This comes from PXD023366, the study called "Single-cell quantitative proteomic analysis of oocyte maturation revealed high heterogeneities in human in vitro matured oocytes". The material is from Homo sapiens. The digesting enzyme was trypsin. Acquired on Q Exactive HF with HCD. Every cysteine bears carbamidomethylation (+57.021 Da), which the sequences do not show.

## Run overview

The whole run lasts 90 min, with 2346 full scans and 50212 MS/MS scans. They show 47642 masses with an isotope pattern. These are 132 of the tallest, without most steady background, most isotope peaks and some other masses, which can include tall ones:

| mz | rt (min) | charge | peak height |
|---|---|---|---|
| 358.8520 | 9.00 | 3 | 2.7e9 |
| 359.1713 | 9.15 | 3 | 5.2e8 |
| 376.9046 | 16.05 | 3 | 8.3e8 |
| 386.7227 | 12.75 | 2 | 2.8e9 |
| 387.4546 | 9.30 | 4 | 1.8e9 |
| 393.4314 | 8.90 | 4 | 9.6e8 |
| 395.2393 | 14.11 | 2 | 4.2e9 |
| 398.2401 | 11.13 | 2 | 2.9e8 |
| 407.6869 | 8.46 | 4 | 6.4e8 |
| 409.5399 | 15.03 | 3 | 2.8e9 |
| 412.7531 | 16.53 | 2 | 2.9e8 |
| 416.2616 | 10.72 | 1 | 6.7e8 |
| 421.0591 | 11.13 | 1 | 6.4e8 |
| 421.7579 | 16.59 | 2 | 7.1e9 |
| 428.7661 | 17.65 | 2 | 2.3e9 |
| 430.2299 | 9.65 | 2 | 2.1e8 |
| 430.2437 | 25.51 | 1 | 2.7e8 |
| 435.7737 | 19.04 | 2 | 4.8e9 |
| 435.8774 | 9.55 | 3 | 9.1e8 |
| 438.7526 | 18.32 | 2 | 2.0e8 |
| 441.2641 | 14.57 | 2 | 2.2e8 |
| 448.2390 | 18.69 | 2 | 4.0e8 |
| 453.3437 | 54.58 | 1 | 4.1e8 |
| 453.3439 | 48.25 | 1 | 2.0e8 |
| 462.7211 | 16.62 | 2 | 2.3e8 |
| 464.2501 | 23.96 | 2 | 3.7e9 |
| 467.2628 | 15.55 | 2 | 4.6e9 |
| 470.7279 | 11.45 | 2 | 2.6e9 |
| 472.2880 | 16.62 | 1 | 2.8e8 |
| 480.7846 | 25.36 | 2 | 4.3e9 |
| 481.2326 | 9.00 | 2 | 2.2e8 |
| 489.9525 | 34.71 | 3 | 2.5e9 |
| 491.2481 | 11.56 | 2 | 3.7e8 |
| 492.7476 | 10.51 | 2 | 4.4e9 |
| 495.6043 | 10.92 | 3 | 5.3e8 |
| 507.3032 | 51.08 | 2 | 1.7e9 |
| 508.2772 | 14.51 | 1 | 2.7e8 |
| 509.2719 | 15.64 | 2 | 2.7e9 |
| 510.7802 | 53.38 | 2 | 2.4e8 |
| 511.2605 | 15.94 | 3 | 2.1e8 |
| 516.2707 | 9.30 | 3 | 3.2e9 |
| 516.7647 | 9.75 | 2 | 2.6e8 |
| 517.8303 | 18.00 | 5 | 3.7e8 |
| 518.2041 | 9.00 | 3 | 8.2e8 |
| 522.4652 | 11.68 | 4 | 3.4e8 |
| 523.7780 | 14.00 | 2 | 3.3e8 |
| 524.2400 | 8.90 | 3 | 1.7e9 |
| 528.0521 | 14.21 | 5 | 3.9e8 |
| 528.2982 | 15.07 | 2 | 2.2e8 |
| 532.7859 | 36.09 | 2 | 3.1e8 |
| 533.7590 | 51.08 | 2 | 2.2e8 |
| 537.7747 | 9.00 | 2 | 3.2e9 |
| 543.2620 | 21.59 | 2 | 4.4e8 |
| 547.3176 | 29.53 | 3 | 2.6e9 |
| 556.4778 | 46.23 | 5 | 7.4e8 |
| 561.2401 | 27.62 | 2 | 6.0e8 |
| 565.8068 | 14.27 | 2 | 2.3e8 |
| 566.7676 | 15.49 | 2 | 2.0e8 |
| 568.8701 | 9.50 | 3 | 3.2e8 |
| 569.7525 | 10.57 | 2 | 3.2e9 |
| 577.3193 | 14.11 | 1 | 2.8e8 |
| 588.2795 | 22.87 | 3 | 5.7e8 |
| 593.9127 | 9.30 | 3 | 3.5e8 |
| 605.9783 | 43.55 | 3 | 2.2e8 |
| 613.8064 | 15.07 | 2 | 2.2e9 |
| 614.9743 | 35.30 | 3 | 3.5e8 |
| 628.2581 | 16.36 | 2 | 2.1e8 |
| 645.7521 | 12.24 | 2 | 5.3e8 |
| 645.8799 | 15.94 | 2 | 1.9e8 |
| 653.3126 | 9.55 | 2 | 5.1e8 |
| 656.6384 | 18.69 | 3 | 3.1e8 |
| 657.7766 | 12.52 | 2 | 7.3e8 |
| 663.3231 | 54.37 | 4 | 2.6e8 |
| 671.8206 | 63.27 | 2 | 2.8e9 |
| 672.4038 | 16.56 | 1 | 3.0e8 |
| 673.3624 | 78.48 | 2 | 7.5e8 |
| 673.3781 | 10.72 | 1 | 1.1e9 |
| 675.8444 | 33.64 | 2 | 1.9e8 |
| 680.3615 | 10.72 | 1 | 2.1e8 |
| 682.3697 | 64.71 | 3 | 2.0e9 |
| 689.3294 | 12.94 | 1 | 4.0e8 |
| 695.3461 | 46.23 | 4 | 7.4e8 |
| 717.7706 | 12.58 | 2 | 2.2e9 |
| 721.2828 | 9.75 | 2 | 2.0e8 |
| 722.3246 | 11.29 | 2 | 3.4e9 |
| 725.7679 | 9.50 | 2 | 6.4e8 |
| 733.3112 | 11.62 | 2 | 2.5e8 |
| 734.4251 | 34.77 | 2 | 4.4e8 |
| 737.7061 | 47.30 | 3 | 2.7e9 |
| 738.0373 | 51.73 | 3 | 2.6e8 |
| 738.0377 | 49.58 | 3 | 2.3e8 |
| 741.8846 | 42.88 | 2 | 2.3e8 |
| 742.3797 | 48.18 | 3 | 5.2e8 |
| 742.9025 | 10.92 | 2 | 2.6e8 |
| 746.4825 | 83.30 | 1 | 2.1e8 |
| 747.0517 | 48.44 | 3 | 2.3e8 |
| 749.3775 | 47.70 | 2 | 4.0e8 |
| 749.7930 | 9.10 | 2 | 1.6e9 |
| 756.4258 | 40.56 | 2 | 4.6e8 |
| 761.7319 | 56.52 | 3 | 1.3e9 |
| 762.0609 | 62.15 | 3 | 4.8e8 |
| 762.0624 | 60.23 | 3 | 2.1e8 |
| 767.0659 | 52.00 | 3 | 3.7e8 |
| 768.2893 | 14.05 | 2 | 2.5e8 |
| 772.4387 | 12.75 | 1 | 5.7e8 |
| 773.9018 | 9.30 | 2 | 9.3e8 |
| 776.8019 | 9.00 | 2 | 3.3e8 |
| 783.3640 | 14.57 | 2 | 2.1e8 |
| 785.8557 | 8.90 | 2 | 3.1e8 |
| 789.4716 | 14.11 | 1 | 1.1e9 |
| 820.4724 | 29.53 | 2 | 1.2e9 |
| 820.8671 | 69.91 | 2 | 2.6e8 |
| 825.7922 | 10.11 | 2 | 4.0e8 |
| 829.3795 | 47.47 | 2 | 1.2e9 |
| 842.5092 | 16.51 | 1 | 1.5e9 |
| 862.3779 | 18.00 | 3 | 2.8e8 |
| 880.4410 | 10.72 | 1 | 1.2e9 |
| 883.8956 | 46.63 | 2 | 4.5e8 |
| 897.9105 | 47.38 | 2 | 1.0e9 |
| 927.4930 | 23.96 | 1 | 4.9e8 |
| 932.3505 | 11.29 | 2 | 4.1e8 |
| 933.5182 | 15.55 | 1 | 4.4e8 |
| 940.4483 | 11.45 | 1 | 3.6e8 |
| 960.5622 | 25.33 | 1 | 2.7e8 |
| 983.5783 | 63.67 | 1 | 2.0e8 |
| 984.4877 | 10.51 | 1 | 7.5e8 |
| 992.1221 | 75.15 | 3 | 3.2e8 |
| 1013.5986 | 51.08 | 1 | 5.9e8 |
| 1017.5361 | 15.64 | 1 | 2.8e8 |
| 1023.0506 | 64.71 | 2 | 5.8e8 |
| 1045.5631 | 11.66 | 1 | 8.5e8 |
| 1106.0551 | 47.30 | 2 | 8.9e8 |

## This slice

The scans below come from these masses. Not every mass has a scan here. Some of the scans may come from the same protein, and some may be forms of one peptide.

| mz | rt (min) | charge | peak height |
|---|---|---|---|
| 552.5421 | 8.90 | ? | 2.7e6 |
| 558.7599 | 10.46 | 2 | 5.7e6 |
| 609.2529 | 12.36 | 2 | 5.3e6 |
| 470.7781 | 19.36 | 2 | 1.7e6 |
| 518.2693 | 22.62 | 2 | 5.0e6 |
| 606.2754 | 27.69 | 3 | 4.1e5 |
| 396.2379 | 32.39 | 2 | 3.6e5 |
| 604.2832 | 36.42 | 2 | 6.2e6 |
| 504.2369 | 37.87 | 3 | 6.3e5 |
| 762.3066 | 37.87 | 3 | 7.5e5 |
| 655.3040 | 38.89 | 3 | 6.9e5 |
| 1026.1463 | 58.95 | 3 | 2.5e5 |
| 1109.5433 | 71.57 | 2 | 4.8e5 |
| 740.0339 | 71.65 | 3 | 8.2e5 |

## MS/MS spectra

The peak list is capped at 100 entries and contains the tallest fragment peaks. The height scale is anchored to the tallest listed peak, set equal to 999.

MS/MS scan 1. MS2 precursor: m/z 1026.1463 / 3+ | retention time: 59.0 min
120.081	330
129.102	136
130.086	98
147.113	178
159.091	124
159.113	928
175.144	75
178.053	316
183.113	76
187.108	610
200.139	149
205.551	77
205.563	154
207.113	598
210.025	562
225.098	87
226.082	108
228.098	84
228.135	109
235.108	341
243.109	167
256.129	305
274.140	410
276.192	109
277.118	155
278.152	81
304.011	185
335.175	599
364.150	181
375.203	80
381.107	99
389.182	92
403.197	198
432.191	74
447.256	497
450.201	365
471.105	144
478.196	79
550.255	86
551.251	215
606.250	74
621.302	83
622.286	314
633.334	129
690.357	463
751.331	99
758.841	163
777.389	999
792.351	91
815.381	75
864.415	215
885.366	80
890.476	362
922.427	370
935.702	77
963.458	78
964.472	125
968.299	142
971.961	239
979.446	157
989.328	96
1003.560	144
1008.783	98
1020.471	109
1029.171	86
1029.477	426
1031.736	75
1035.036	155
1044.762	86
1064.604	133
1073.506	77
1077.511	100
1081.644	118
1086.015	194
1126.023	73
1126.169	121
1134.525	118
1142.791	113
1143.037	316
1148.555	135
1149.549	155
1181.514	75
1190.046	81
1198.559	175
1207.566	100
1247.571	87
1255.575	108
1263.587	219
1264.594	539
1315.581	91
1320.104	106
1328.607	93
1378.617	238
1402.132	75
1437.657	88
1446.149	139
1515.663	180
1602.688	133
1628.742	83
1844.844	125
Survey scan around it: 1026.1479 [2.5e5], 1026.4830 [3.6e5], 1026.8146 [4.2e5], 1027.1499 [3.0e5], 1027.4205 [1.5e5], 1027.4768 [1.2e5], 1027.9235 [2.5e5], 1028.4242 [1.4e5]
Assignments: 147.113 (y(1) +K), 278.152 (y(2) +M), 335.175 (y(3) +G), 450.201 (y(4) +N[Deamidated]), 551.251 (y(5) +T), 622.286 (y(6) +A), 751.331 (y(7) +E), 864.415 (y(8) +L), 979.446 (y(9) +D), 1149.549 (y(11) +GI), 1263.587 (y(12) +N), 1378.617 (y(13) +D), 1515.663 (y(14) +H), 1628.742 (y(15) +L), 922.427 (y(17)²⁺ +SQ), 971.961 (y(18)²⁺ +V), 1029.477 (y(19)²⁺ +D), 1086.015 (y(20)²⁺ +I), 1143.037 (y(21)²⁺ +N), 1328.607 (y(24)²⁺ +ENQ), 1402.132 (y(25)²⁺ +F), 187.108 (b(2) +SV), 274.140 (b(3) +S), 550.255 (b(5) +FE), 792.351 (b(7) +NQ), 129.102 (y(1)-H2O), 130.086 (y(1)-NH3), 432.191 (y(4)-H2O), 963.458 (y(18)-NH3²⁺), 1077.511 (y(20)-NH3²⁺), 1198.559 (y(22)-NH3²⁺), 1255.575 (y(23)-NH3²⁺), 1320.104 (y(24)-NH3²⁺), 256.129 (b(3)-H2O), 403.197 (b(4)-H2O), 159.113 (a(2)), 1020.471 (precursor-NH3³⁺), 200.139 (internal NI-CO), 207.113 (internal SF-CO), 228.135 (internal NI), 235.108 (internal SF), 243.109 (internal NQ), 277.118 (internal FE), 364.150 (internal SFE), 478.196 (internal SFEN), 120.081 (imm F)
Best match: SVSFENQNIDVSQLHDNGIDLEATN[Deamidated]GMK
Assignment confidence: high

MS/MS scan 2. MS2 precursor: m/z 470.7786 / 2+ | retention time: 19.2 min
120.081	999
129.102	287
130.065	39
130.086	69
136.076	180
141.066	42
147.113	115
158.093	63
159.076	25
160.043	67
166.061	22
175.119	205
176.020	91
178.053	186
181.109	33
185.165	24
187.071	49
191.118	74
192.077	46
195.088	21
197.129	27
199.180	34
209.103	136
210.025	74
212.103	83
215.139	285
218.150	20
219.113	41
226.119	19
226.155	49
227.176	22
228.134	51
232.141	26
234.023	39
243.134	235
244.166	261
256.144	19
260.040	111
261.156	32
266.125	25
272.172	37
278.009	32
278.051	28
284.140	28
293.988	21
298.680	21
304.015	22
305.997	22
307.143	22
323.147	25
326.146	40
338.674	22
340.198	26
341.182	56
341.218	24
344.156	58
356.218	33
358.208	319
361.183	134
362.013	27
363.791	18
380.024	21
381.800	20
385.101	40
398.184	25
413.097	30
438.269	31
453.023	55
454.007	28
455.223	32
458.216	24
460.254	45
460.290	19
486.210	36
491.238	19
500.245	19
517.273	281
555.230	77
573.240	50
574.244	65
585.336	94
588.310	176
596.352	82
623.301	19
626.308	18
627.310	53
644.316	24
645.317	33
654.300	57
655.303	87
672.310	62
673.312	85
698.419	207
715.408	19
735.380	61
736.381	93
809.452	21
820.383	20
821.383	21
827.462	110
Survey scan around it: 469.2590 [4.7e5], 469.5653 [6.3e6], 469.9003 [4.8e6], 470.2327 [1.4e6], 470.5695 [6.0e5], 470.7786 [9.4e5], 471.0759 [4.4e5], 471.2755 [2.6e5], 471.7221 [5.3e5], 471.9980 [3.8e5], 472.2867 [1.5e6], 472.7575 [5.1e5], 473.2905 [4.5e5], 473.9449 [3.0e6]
Assignments: 147.113 (y(1) +K), 261.156 (y(2) +N), 358.208 (y(3) +P), 585.336 (y(5) +LN), 698.419 (y(6) +I), 827.462 (y(7) +E), 243.134 (b(2) +IE), 356.218 (b(3) +I), 129.102 (y(1)-H2O), 130.086 (y(1)-NH3), 340.198 (y(3)-H2O), 341.182 (y(3)-NH3), 455.223 (y(4)-NH3), 809.452 (y(7)-H2O), 215.139 (a(2)), 326.146 (internal NPN), 341.218 (internal ILN), 438.269 (internal ILNP)
Best match: IEILNPNK
Assignment confidence: high

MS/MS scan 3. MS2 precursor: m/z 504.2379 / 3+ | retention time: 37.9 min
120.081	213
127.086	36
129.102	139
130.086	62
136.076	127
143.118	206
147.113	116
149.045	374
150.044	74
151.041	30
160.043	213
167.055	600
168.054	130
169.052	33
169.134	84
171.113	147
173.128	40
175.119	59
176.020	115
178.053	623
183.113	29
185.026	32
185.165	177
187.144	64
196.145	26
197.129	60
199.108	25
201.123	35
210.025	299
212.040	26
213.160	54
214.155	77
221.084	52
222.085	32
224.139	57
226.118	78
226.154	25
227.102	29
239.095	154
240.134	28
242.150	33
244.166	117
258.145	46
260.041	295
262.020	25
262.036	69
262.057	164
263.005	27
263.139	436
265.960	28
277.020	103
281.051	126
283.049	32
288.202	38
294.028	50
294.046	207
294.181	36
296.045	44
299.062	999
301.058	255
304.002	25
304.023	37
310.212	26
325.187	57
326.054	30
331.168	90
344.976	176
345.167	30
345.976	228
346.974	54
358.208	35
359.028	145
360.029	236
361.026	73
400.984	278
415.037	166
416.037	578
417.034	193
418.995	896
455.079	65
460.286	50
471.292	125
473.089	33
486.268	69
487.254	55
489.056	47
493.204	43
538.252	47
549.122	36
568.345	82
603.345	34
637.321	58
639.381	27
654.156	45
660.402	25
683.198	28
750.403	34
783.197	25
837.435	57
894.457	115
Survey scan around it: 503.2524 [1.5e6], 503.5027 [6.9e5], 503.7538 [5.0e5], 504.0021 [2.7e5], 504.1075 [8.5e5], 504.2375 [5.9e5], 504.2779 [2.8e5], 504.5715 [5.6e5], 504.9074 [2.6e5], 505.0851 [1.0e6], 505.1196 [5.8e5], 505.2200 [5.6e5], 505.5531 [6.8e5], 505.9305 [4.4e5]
Assignments: nothing assigned
Best match: not identified

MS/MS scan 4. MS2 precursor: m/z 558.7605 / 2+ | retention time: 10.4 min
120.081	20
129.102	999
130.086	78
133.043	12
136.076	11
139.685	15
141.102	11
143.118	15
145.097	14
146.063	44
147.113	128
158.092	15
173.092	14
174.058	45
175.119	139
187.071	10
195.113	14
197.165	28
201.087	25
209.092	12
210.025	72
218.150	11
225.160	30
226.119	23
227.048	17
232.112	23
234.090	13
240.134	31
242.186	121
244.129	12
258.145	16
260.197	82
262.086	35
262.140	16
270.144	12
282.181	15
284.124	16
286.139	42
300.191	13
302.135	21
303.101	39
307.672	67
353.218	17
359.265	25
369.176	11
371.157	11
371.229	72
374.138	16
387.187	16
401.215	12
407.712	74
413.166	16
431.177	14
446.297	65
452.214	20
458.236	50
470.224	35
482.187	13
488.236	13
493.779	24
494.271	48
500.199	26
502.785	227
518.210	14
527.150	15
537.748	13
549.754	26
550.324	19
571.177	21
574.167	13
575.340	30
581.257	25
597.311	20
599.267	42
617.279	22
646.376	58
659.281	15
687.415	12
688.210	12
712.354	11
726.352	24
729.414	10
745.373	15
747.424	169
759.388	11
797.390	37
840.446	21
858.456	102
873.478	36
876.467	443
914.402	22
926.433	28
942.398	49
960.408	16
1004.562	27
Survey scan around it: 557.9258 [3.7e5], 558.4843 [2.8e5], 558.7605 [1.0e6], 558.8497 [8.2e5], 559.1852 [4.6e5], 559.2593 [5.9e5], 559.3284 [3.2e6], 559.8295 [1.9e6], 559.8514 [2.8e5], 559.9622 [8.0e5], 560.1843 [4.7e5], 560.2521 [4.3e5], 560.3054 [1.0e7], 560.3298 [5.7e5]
Assignments: 175.119 (y(1) +R), 401.215 (y(3) +PE), 458.236 (y(4) +G), 307.672 (y(5)²⁺ +R), 407.712 (y(7)²⁺ +AE), 174.058 (b(1) +[Acetyl]-M), 303.101 (b(2) +E), 374.138 (b(3) +A), 659.281 (b(5) +ER), 942.398 (b(8) +GPE), 158.092 (y(1)-NH3), 597.311 (y(5)-NH3), 726.352 (y(6)-NH3), 797.390 (y(7)-NH3), 926.433 (y(8)-NH3), 146.063 (a(1)), 914.402 (a(8)), 549.754 (precursor-H2O²⁺)
Best match: [Acetyl]-MEAERGPER
Assignment confidence: high

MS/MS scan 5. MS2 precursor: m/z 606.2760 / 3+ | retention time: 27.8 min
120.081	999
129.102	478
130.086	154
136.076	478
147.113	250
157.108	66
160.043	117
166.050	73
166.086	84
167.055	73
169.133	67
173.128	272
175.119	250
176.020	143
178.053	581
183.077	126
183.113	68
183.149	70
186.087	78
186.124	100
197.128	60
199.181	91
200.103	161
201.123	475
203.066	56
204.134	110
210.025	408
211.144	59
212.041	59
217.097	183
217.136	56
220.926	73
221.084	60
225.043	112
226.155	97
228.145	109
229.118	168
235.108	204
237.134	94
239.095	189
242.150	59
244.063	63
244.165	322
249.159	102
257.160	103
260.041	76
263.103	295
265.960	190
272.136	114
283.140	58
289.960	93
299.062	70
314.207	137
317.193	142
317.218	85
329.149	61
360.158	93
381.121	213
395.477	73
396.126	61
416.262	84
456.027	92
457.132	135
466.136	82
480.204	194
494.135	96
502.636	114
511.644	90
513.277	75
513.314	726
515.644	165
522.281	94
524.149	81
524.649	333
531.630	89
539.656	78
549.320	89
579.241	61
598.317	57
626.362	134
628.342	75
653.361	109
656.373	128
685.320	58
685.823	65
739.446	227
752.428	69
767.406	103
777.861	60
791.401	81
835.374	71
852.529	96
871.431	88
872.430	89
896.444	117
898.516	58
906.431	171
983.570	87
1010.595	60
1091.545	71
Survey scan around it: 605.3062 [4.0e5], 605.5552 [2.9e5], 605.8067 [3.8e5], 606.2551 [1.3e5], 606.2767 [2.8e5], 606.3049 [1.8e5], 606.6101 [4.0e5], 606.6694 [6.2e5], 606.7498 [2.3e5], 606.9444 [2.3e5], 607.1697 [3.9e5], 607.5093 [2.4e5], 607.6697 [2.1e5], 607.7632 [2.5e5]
Assignments: 175.119 (y(1) +R), 317.193 (y(3) +AA), 416.262 (y(4) +V), 513.314 (y(5) +P), 257.160 (y(5)²⁺), 628.342 (y(6) +D), 791.401 (y(7) +Y), 906.431 (y(8) +D), 1091.545 (y(10) +GK), 685.320 (y(12)²⁺ +YD), 777.861 (y(14)²⁺ +AN), 835.374 (y(15)²⁺ +D), 263.103 (b(2) +FD), 157.108 (y(1)-H2O), 228.145 (y(2)-H2O), 235.108 (a(2)), 242.150 (internal VAA), 120.081 (imm F), 136.076 (imm Y), 685.823 (y(12)²⁺+i)
Best match: FDANYDGKDYDPVAAR
Assignment confidence: high

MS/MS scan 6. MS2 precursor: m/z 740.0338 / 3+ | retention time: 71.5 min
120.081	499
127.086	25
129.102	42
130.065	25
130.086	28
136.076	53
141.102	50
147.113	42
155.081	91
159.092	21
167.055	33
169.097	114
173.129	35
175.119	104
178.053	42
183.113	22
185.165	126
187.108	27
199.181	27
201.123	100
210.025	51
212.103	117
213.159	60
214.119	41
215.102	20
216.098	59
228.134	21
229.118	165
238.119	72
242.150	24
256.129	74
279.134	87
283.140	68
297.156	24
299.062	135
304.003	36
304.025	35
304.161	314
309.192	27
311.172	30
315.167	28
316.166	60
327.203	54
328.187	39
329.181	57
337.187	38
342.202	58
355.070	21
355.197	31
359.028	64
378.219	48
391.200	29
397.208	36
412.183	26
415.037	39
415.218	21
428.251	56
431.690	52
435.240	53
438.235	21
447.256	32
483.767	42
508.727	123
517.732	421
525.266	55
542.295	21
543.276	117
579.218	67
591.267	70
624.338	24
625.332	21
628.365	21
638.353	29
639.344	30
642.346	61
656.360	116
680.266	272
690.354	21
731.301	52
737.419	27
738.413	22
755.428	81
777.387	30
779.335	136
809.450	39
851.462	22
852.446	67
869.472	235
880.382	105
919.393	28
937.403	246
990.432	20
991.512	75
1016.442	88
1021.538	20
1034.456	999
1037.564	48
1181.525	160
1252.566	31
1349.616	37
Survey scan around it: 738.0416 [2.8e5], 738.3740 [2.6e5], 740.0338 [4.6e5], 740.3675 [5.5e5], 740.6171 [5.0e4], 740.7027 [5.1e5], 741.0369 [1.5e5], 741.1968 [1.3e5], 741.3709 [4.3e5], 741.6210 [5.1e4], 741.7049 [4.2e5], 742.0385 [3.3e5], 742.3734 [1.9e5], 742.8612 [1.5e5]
Assignments: 175.119 (y(1) +R), 304.161 (y(2) +E), 579.218 (y(4) +CD), 680.266 (y(5) +T), 779.335 (y(6) +V), 880.382 (y(7) +T), 937.403 (y(8) +G), 1034.456 (y(9) +P), 517.732 (y(9)²⁺), 1181.525 (y(10) +F), 591.267 (y(10)²⁺), 1252.566 (y(11) +A), 1349.616 (y(12) +P), 229.118 (b(2) +ID), 328.187 (b(3) +V), 415.218 (b(4) +S), 543.276 (b(5) +Q), 656.360 (b(6) +L), 755.428 (b(7) +V), 869.472 (b(8) +N), 1037.564 (b(10) +PA), 431.690 (y(7)-H2O²⁺), 919.393 (y(8)-H2O), 1016.442 (y(9)-H2O), 508.727 (y(9)-H2O²⁺), 397.208 (b(4)-H2O), 525.266 (b(5)-H2O), 638.353 (b(6)-H2O), 737.419 (b(7)-H2O), 851.462 (b(8)-H2O), 852.446 (b(8)-NH3), 201.123 (a(2)), 628.365 (a(6)), 127.086 (internal PG-CO), 141.102 (internal PA-CO), 155.081 (internal PG), 169.097 (internal PA), 185.165 (internal LV-CO), 187.108 (internal VS), 212.103 (internal NP), 213.159 (internal LV), 214.119 (internal VN), 215.102 (internal DV), 216.098 (internal SQ), 238.119 (internal PGT-H2O), 242.150 (internal QL), 256.129 (internal PGT), 283.140 (internal NPA), 297.156 (internal VSQ-H2O), 311.172 (internal VNP), 315.167 (internal VSQ), 316.166 (internal PAF), 327.203 (internal LVN), 329.181 (internal SQL), 355.197 (internal PGTV), 428.251 (internal VSQL), 120.081 (imm F)
Best match: IDVSQLVNPAFPGTVTCDER
Assignment confidence: high

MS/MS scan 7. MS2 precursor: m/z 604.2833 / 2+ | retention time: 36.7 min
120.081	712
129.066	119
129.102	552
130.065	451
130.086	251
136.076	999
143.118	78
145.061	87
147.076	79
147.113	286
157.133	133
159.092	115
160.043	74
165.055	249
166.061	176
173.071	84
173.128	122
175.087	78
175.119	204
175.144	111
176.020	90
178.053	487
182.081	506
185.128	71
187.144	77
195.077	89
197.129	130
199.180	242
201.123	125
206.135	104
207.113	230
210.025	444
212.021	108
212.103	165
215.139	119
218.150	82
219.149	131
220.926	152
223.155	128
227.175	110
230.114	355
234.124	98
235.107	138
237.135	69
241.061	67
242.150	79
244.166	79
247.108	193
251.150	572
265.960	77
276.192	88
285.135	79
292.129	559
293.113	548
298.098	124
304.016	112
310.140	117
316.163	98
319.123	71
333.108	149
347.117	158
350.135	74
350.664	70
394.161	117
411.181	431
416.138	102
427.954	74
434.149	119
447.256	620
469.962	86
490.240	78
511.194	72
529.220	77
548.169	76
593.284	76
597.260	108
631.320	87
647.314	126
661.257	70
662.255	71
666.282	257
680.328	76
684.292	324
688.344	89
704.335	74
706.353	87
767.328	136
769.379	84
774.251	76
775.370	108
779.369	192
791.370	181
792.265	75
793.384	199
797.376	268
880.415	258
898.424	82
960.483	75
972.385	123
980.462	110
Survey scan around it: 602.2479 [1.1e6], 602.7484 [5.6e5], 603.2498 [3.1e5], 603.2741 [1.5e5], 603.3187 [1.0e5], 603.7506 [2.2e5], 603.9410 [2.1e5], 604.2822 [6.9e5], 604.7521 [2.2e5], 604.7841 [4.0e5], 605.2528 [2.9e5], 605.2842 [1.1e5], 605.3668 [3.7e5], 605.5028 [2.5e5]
Assignments: 182.081 (y(1) +Y), 310.140 (y(2) +Q), 251.150 (b(2) +LH), 411.181 (b(3) +C), 597.260 (b(4) +W), 684.292 (b(5) +S), 797.376 (b(6) +L), 898.424 (b(7) +T), 292.129 (y(2)-H2O), 293.113 (y(2)-NH3), 394.161 (y(3)-NH3), 666.282 (b(5)-H2O), 779.369 (b(6)-H2O), 880.415 (b(7)-H2O), 223.155 (a(2)), 769.379 (a(6)), 416.138 (internal CWS-H2O), 434.149 (internal CWS), 136.076 (imm Y), 159.092 (imm W)
Best match: LHCWSLTQY
Assignment confidence: high

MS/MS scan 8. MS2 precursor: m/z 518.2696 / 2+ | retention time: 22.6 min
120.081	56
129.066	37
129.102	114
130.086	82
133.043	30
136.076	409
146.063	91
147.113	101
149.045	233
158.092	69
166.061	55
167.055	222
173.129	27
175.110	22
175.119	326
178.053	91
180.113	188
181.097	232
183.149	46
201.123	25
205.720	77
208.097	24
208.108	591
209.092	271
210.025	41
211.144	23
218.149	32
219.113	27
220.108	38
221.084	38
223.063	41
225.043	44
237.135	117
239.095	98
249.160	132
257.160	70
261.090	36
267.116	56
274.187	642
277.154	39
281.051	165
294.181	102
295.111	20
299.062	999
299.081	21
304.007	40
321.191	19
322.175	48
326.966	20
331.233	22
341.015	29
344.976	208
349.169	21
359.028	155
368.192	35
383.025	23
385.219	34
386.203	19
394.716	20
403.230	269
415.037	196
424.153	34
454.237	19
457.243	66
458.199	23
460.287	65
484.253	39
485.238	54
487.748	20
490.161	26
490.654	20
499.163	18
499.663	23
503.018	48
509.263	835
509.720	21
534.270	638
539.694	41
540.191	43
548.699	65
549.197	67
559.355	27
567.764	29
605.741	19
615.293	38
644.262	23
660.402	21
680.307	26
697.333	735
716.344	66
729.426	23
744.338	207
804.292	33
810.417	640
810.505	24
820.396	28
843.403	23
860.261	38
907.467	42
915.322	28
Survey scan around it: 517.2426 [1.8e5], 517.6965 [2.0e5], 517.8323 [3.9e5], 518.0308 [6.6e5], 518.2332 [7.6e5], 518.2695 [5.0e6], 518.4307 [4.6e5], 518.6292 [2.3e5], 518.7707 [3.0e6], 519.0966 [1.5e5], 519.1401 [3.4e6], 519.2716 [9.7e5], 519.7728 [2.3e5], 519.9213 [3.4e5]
Assignments: 175.119 (y(1) +R), 274.187 (y(2) +V), 403.230 (y(3) +E), 534.270 (y(4) +M), 697.333 (y(5) +Y), 349.169 (y(5)²⁺), 810.417 (y(6) +I), 907.467 (y(7) +P), 454.237 (y(7)²⁺), 158.092 (y(1)-NH3), 257.160 (y(2)-NH3), 385.219 (y(3)-H2O), 386.203 (y(3)-NH3), 680.307 (y(5)-NH3), 208.108 (b(2)-H2O), 209.092 (b(2)-NH3), 321.191 (b(3)-H2O), 322.175 (b(3)-NH3), 484.253 (b(4)-H2O), 485.238 (b(4)-NH3), 615.293 (b(5)-H2O), 744.338 (b(6)-H2O), 843.403 (b(7)-H2O), 509.263 (precursor-H2O²⁺), 183.149 (internal PI-CO), 211.144 (internal PI), 249.160 (internal IY-CO), 261.090 (internal ME), 267.116 (internal YM-CO), 277.154 (internal IY), 295.111 (internal YM), 424.153 (internal YME), 136.076 (imm Y)
Best match: QPIYMEVR
Assignment confidence: high

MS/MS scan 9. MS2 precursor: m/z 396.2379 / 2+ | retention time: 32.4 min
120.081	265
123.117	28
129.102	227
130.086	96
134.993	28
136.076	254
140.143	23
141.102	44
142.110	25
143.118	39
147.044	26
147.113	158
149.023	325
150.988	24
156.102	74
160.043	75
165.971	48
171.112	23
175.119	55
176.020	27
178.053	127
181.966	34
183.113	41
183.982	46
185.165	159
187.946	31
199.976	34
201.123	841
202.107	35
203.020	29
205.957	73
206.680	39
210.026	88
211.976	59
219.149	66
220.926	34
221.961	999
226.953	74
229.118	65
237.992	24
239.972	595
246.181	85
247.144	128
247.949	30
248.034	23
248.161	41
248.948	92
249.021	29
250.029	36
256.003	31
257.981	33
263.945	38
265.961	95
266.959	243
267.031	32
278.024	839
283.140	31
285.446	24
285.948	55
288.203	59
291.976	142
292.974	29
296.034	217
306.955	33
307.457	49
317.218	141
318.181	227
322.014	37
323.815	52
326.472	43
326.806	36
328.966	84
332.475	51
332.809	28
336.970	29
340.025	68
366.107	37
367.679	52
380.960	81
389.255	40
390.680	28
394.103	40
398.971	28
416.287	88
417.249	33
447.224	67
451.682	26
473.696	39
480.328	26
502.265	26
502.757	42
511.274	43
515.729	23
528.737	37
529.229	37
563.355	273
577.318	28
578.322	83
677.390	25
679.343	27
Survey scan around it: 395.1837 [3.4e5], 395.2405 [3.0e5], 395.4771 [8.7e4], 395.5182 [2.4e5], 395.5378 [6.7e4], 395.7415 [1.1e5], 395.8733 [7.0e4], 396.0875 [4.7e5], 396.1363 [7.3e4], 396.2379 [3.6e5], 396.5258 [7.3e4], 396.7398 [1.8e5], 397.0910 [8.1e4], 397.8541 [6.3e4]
Assignments: 147.113 (y(1) +K), 246.181 (y(2) +V), 317.218 (y(3) +A), 416.287 (y(4) +V), 563.355 (y(5) +F), 229.118 (b(2) +DI), 129.102 (y(1)-H2O), 130.086 (y(1)-NH3), 201.123 (a(2)), 318.181 (internal FVA), 417.249 (internal FVAV), 120.081 (imm F)
Best match: DIFVAVK
Assignment confidence: high

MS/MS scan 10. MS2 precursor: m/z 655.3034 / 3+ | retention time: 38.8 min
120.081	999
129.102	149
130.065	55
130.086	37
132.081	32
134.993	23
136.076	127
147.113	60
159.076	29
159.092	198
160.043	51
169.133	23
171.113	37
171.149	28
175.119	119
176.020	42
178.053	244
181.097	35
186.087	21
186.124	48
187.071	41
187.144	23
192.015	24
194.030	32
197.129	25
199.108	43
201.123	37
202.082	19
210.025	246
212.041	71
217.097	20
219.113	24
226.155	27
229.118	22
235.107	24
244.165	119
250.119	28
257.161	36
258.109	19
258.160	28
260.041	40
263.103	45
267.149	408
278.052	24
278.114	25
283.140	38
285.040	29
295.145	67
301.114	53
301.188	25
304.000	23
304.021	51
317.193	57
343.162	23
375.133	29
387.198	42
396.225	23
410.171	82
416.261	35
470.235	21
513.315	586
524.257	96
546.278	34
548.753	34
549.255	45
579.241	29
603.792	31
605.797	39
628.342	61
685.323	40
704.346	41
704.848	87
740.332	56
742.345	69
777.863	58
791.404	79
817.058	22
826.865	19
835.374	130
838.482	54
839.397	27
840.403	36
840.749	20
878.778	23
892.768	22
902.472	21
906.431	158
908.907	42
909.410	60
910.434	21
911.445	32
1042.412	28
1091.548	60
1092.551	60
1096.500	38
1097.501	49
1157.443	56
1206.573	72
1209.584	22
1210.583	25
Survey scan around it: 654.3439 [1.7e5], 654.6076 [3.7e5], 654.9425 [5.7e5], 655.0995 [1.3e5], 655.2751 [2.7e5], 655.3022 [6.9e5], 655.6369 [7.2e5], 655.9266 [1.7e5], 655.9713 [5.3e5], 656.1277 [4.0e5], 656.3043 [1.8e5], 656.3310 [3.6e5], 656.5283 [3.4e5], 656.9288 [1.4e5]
Compared with scan 5, this peptide measures about 147.08 Da heavier. The peaks in common include scan 5's y(5)²⁺, y(6), y(7), y(8), y(10), y(12)²⁺, y(14)²⁺ and y(15)²⁺.
Assignments: 175.119 (y(1) +R), 317.193 (y(3) +AA), 416.261 (y(4) +V), 513.315 (y(5) +P), 257.161 (y(5)²⁺), 628.342 (y(6) +D), 791.404 (y(7) +Y), 906.431 (y(8) +D), 1091.548 (y(10) +GK), 546.278 (y(10)²⁺), 1206.573 (y(11) +D), 603.792 (y(11)²⁺), 685.323 (y(12)²⁺ +Y), 742.345 (y(13)²⁺ +N), 777.863 (y(14)²⁺ +A), 835.374 (y(15)²⁺ +D), 908.907 (y(16)²⁺ +F), 295.145 (b(2) +FF), 410.171 (b(3) +D), 387.198 (y(7)-H2O²⁺), 826.865 (y(15)-NH3²⁺), 267.149 (a(2)), 159.076 (internal DA-CO), 169.133 (internal PV-CO), 171.113 (internal VA), 186.087 (internal AN), 186.124 (internal GK), 187.071 (internal DA), 197.129 (internal PV), 235.107 (internal FD-CO), 250.119 (internal NY-CO), 263.103 (internal FD), 278.114 (internal NY), 301.114 (internal DAN), 120.081 (imm F), 136.076 (imm Y), 909.410 (y(16)²⁺+i), 1092.551 (y(10)+i)
Best match: FFDANYDGKDYDPVAAR
Assignment confidence: high

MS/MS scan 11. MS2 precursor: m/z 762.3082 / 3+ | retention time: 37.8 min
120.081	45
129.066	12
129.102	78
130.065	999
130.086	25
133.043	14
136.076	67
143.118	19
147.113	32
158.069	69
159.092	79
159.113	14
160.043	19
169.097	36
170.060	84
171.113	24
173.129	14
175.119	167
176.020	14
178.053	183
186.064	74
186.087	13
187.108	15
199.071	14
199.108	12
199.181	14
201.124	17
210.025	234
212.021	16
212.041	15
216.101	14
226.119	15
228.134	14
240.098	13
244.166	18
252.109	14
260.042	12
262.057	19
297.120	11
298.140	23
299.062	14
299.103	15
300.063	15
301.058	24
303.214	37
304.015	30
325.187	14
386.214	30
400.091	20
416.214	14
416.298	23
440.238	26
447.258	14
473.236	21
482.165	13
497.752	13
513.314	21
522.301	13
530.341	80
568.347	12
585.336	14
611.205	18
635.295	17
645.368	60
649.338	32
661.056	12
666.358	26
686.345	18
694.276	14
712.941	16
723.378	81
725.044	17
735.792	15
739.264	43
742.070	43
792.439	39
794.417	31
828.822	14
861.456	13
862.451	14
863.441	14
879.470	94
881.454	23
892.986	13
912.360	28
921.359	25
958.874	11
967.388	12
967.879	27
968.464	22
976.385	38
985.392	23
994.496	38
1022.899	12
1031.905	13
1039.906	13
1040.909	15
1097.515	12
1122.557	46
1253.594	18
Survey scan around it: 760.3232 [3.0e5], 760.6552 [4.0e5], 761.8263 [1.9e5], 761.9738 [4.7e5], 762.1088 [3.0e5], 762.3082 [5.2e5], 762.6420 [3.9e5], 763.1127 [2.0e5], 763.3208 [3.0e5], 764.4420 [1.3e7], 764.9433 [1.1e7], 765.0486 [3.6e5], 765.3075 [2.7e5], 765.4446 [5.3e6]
Assignments: 175.119 (y(1) +R), 303.214 (y(2) +K), 416.298 (y(3) +I), 530.341 (y(4) +N), 645.368 (y(5) +D), 792.439 (y(6) +F), 879.470 (y(7) +S), 440.238 (y(7)²⁺), 994.496 (y(8) +D), 497.752 (y(8)²⁺), 1122.557 (y(10) +GA), 635.295 (y(11)²⁺ +M[Oxidation]), 513.314 (y(4)-NH3), 861.456 (y(7)-H2O), 120.081 (imm F), 136.076 (imm Y), 159.092 (imm W)
Best match: WEQGQADYM[Oxidation]GADSFDNIKR with a calcium ion in place of two protons (+37.947 Da) (unlocalised)
Assignment confidence: fairly high

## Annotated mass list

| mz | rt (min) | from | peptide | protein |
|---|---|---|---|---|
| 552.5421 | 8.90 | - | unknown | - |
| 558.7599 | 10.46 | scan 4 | [Acetyl]-MEAERGPER | TTLL12 |
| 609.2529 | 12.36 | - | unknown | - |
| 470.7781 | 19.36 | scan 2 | IEILNPNK | GLO1 |
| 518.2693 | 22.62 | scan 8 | QPIYMEVR | ZP2 |
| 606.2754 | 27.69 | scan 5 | FDANYDGKDYDPVAAR | MAPRE1 |
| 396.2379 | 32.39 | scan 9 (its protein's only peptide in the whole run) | DIFVAVK | B3GLCT (rests on one peptide) |
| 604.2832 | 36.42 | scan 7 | LHCWSLTQY | GYG1 |
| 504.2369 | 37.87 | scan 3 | unknown | - |
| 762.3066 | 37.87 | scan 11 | WEQGQADYM[Oxidation]GADSFDNIKR + a calcium ion in place of two protons (+37.947 Da) (site open) | GYG1 |
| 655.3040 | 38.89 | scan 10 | FFDANYDGKDYDPVAAR | MAPRE1 |
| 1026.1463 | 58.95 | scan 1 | SVSFENQNIDVSQLHDNGIDLEATN[Deamidated]GMK | ZP2 |
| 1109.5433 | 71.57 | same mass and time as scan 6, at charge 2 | IDVSQLVNPAFPGTVTCDER | ZP2 |
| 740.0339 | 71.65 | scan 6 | IDVSQLVNPAFPGTVTCDER | ZP2 |

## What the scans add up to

- Scans 1, 6 and 8: 3 peptides of Zona pellucida sperm-binding protein 2 (ZP2, Q05996). These scans cover residues 39-58, 286-313 and 522-529 of its 745 residues.
- Scans 5 and 10: 2 peptides of Microtubule-associated protein RP/EB family member 1 (MAPRE1, Q15691). These scans cover residues 114-130 of its 268 residues.
- Scans 7 and 11: 2 peptides of Glycogenin-1 (GYG1, P46976). These scans cover residues 87-95 and 325-343 of its 350 residues.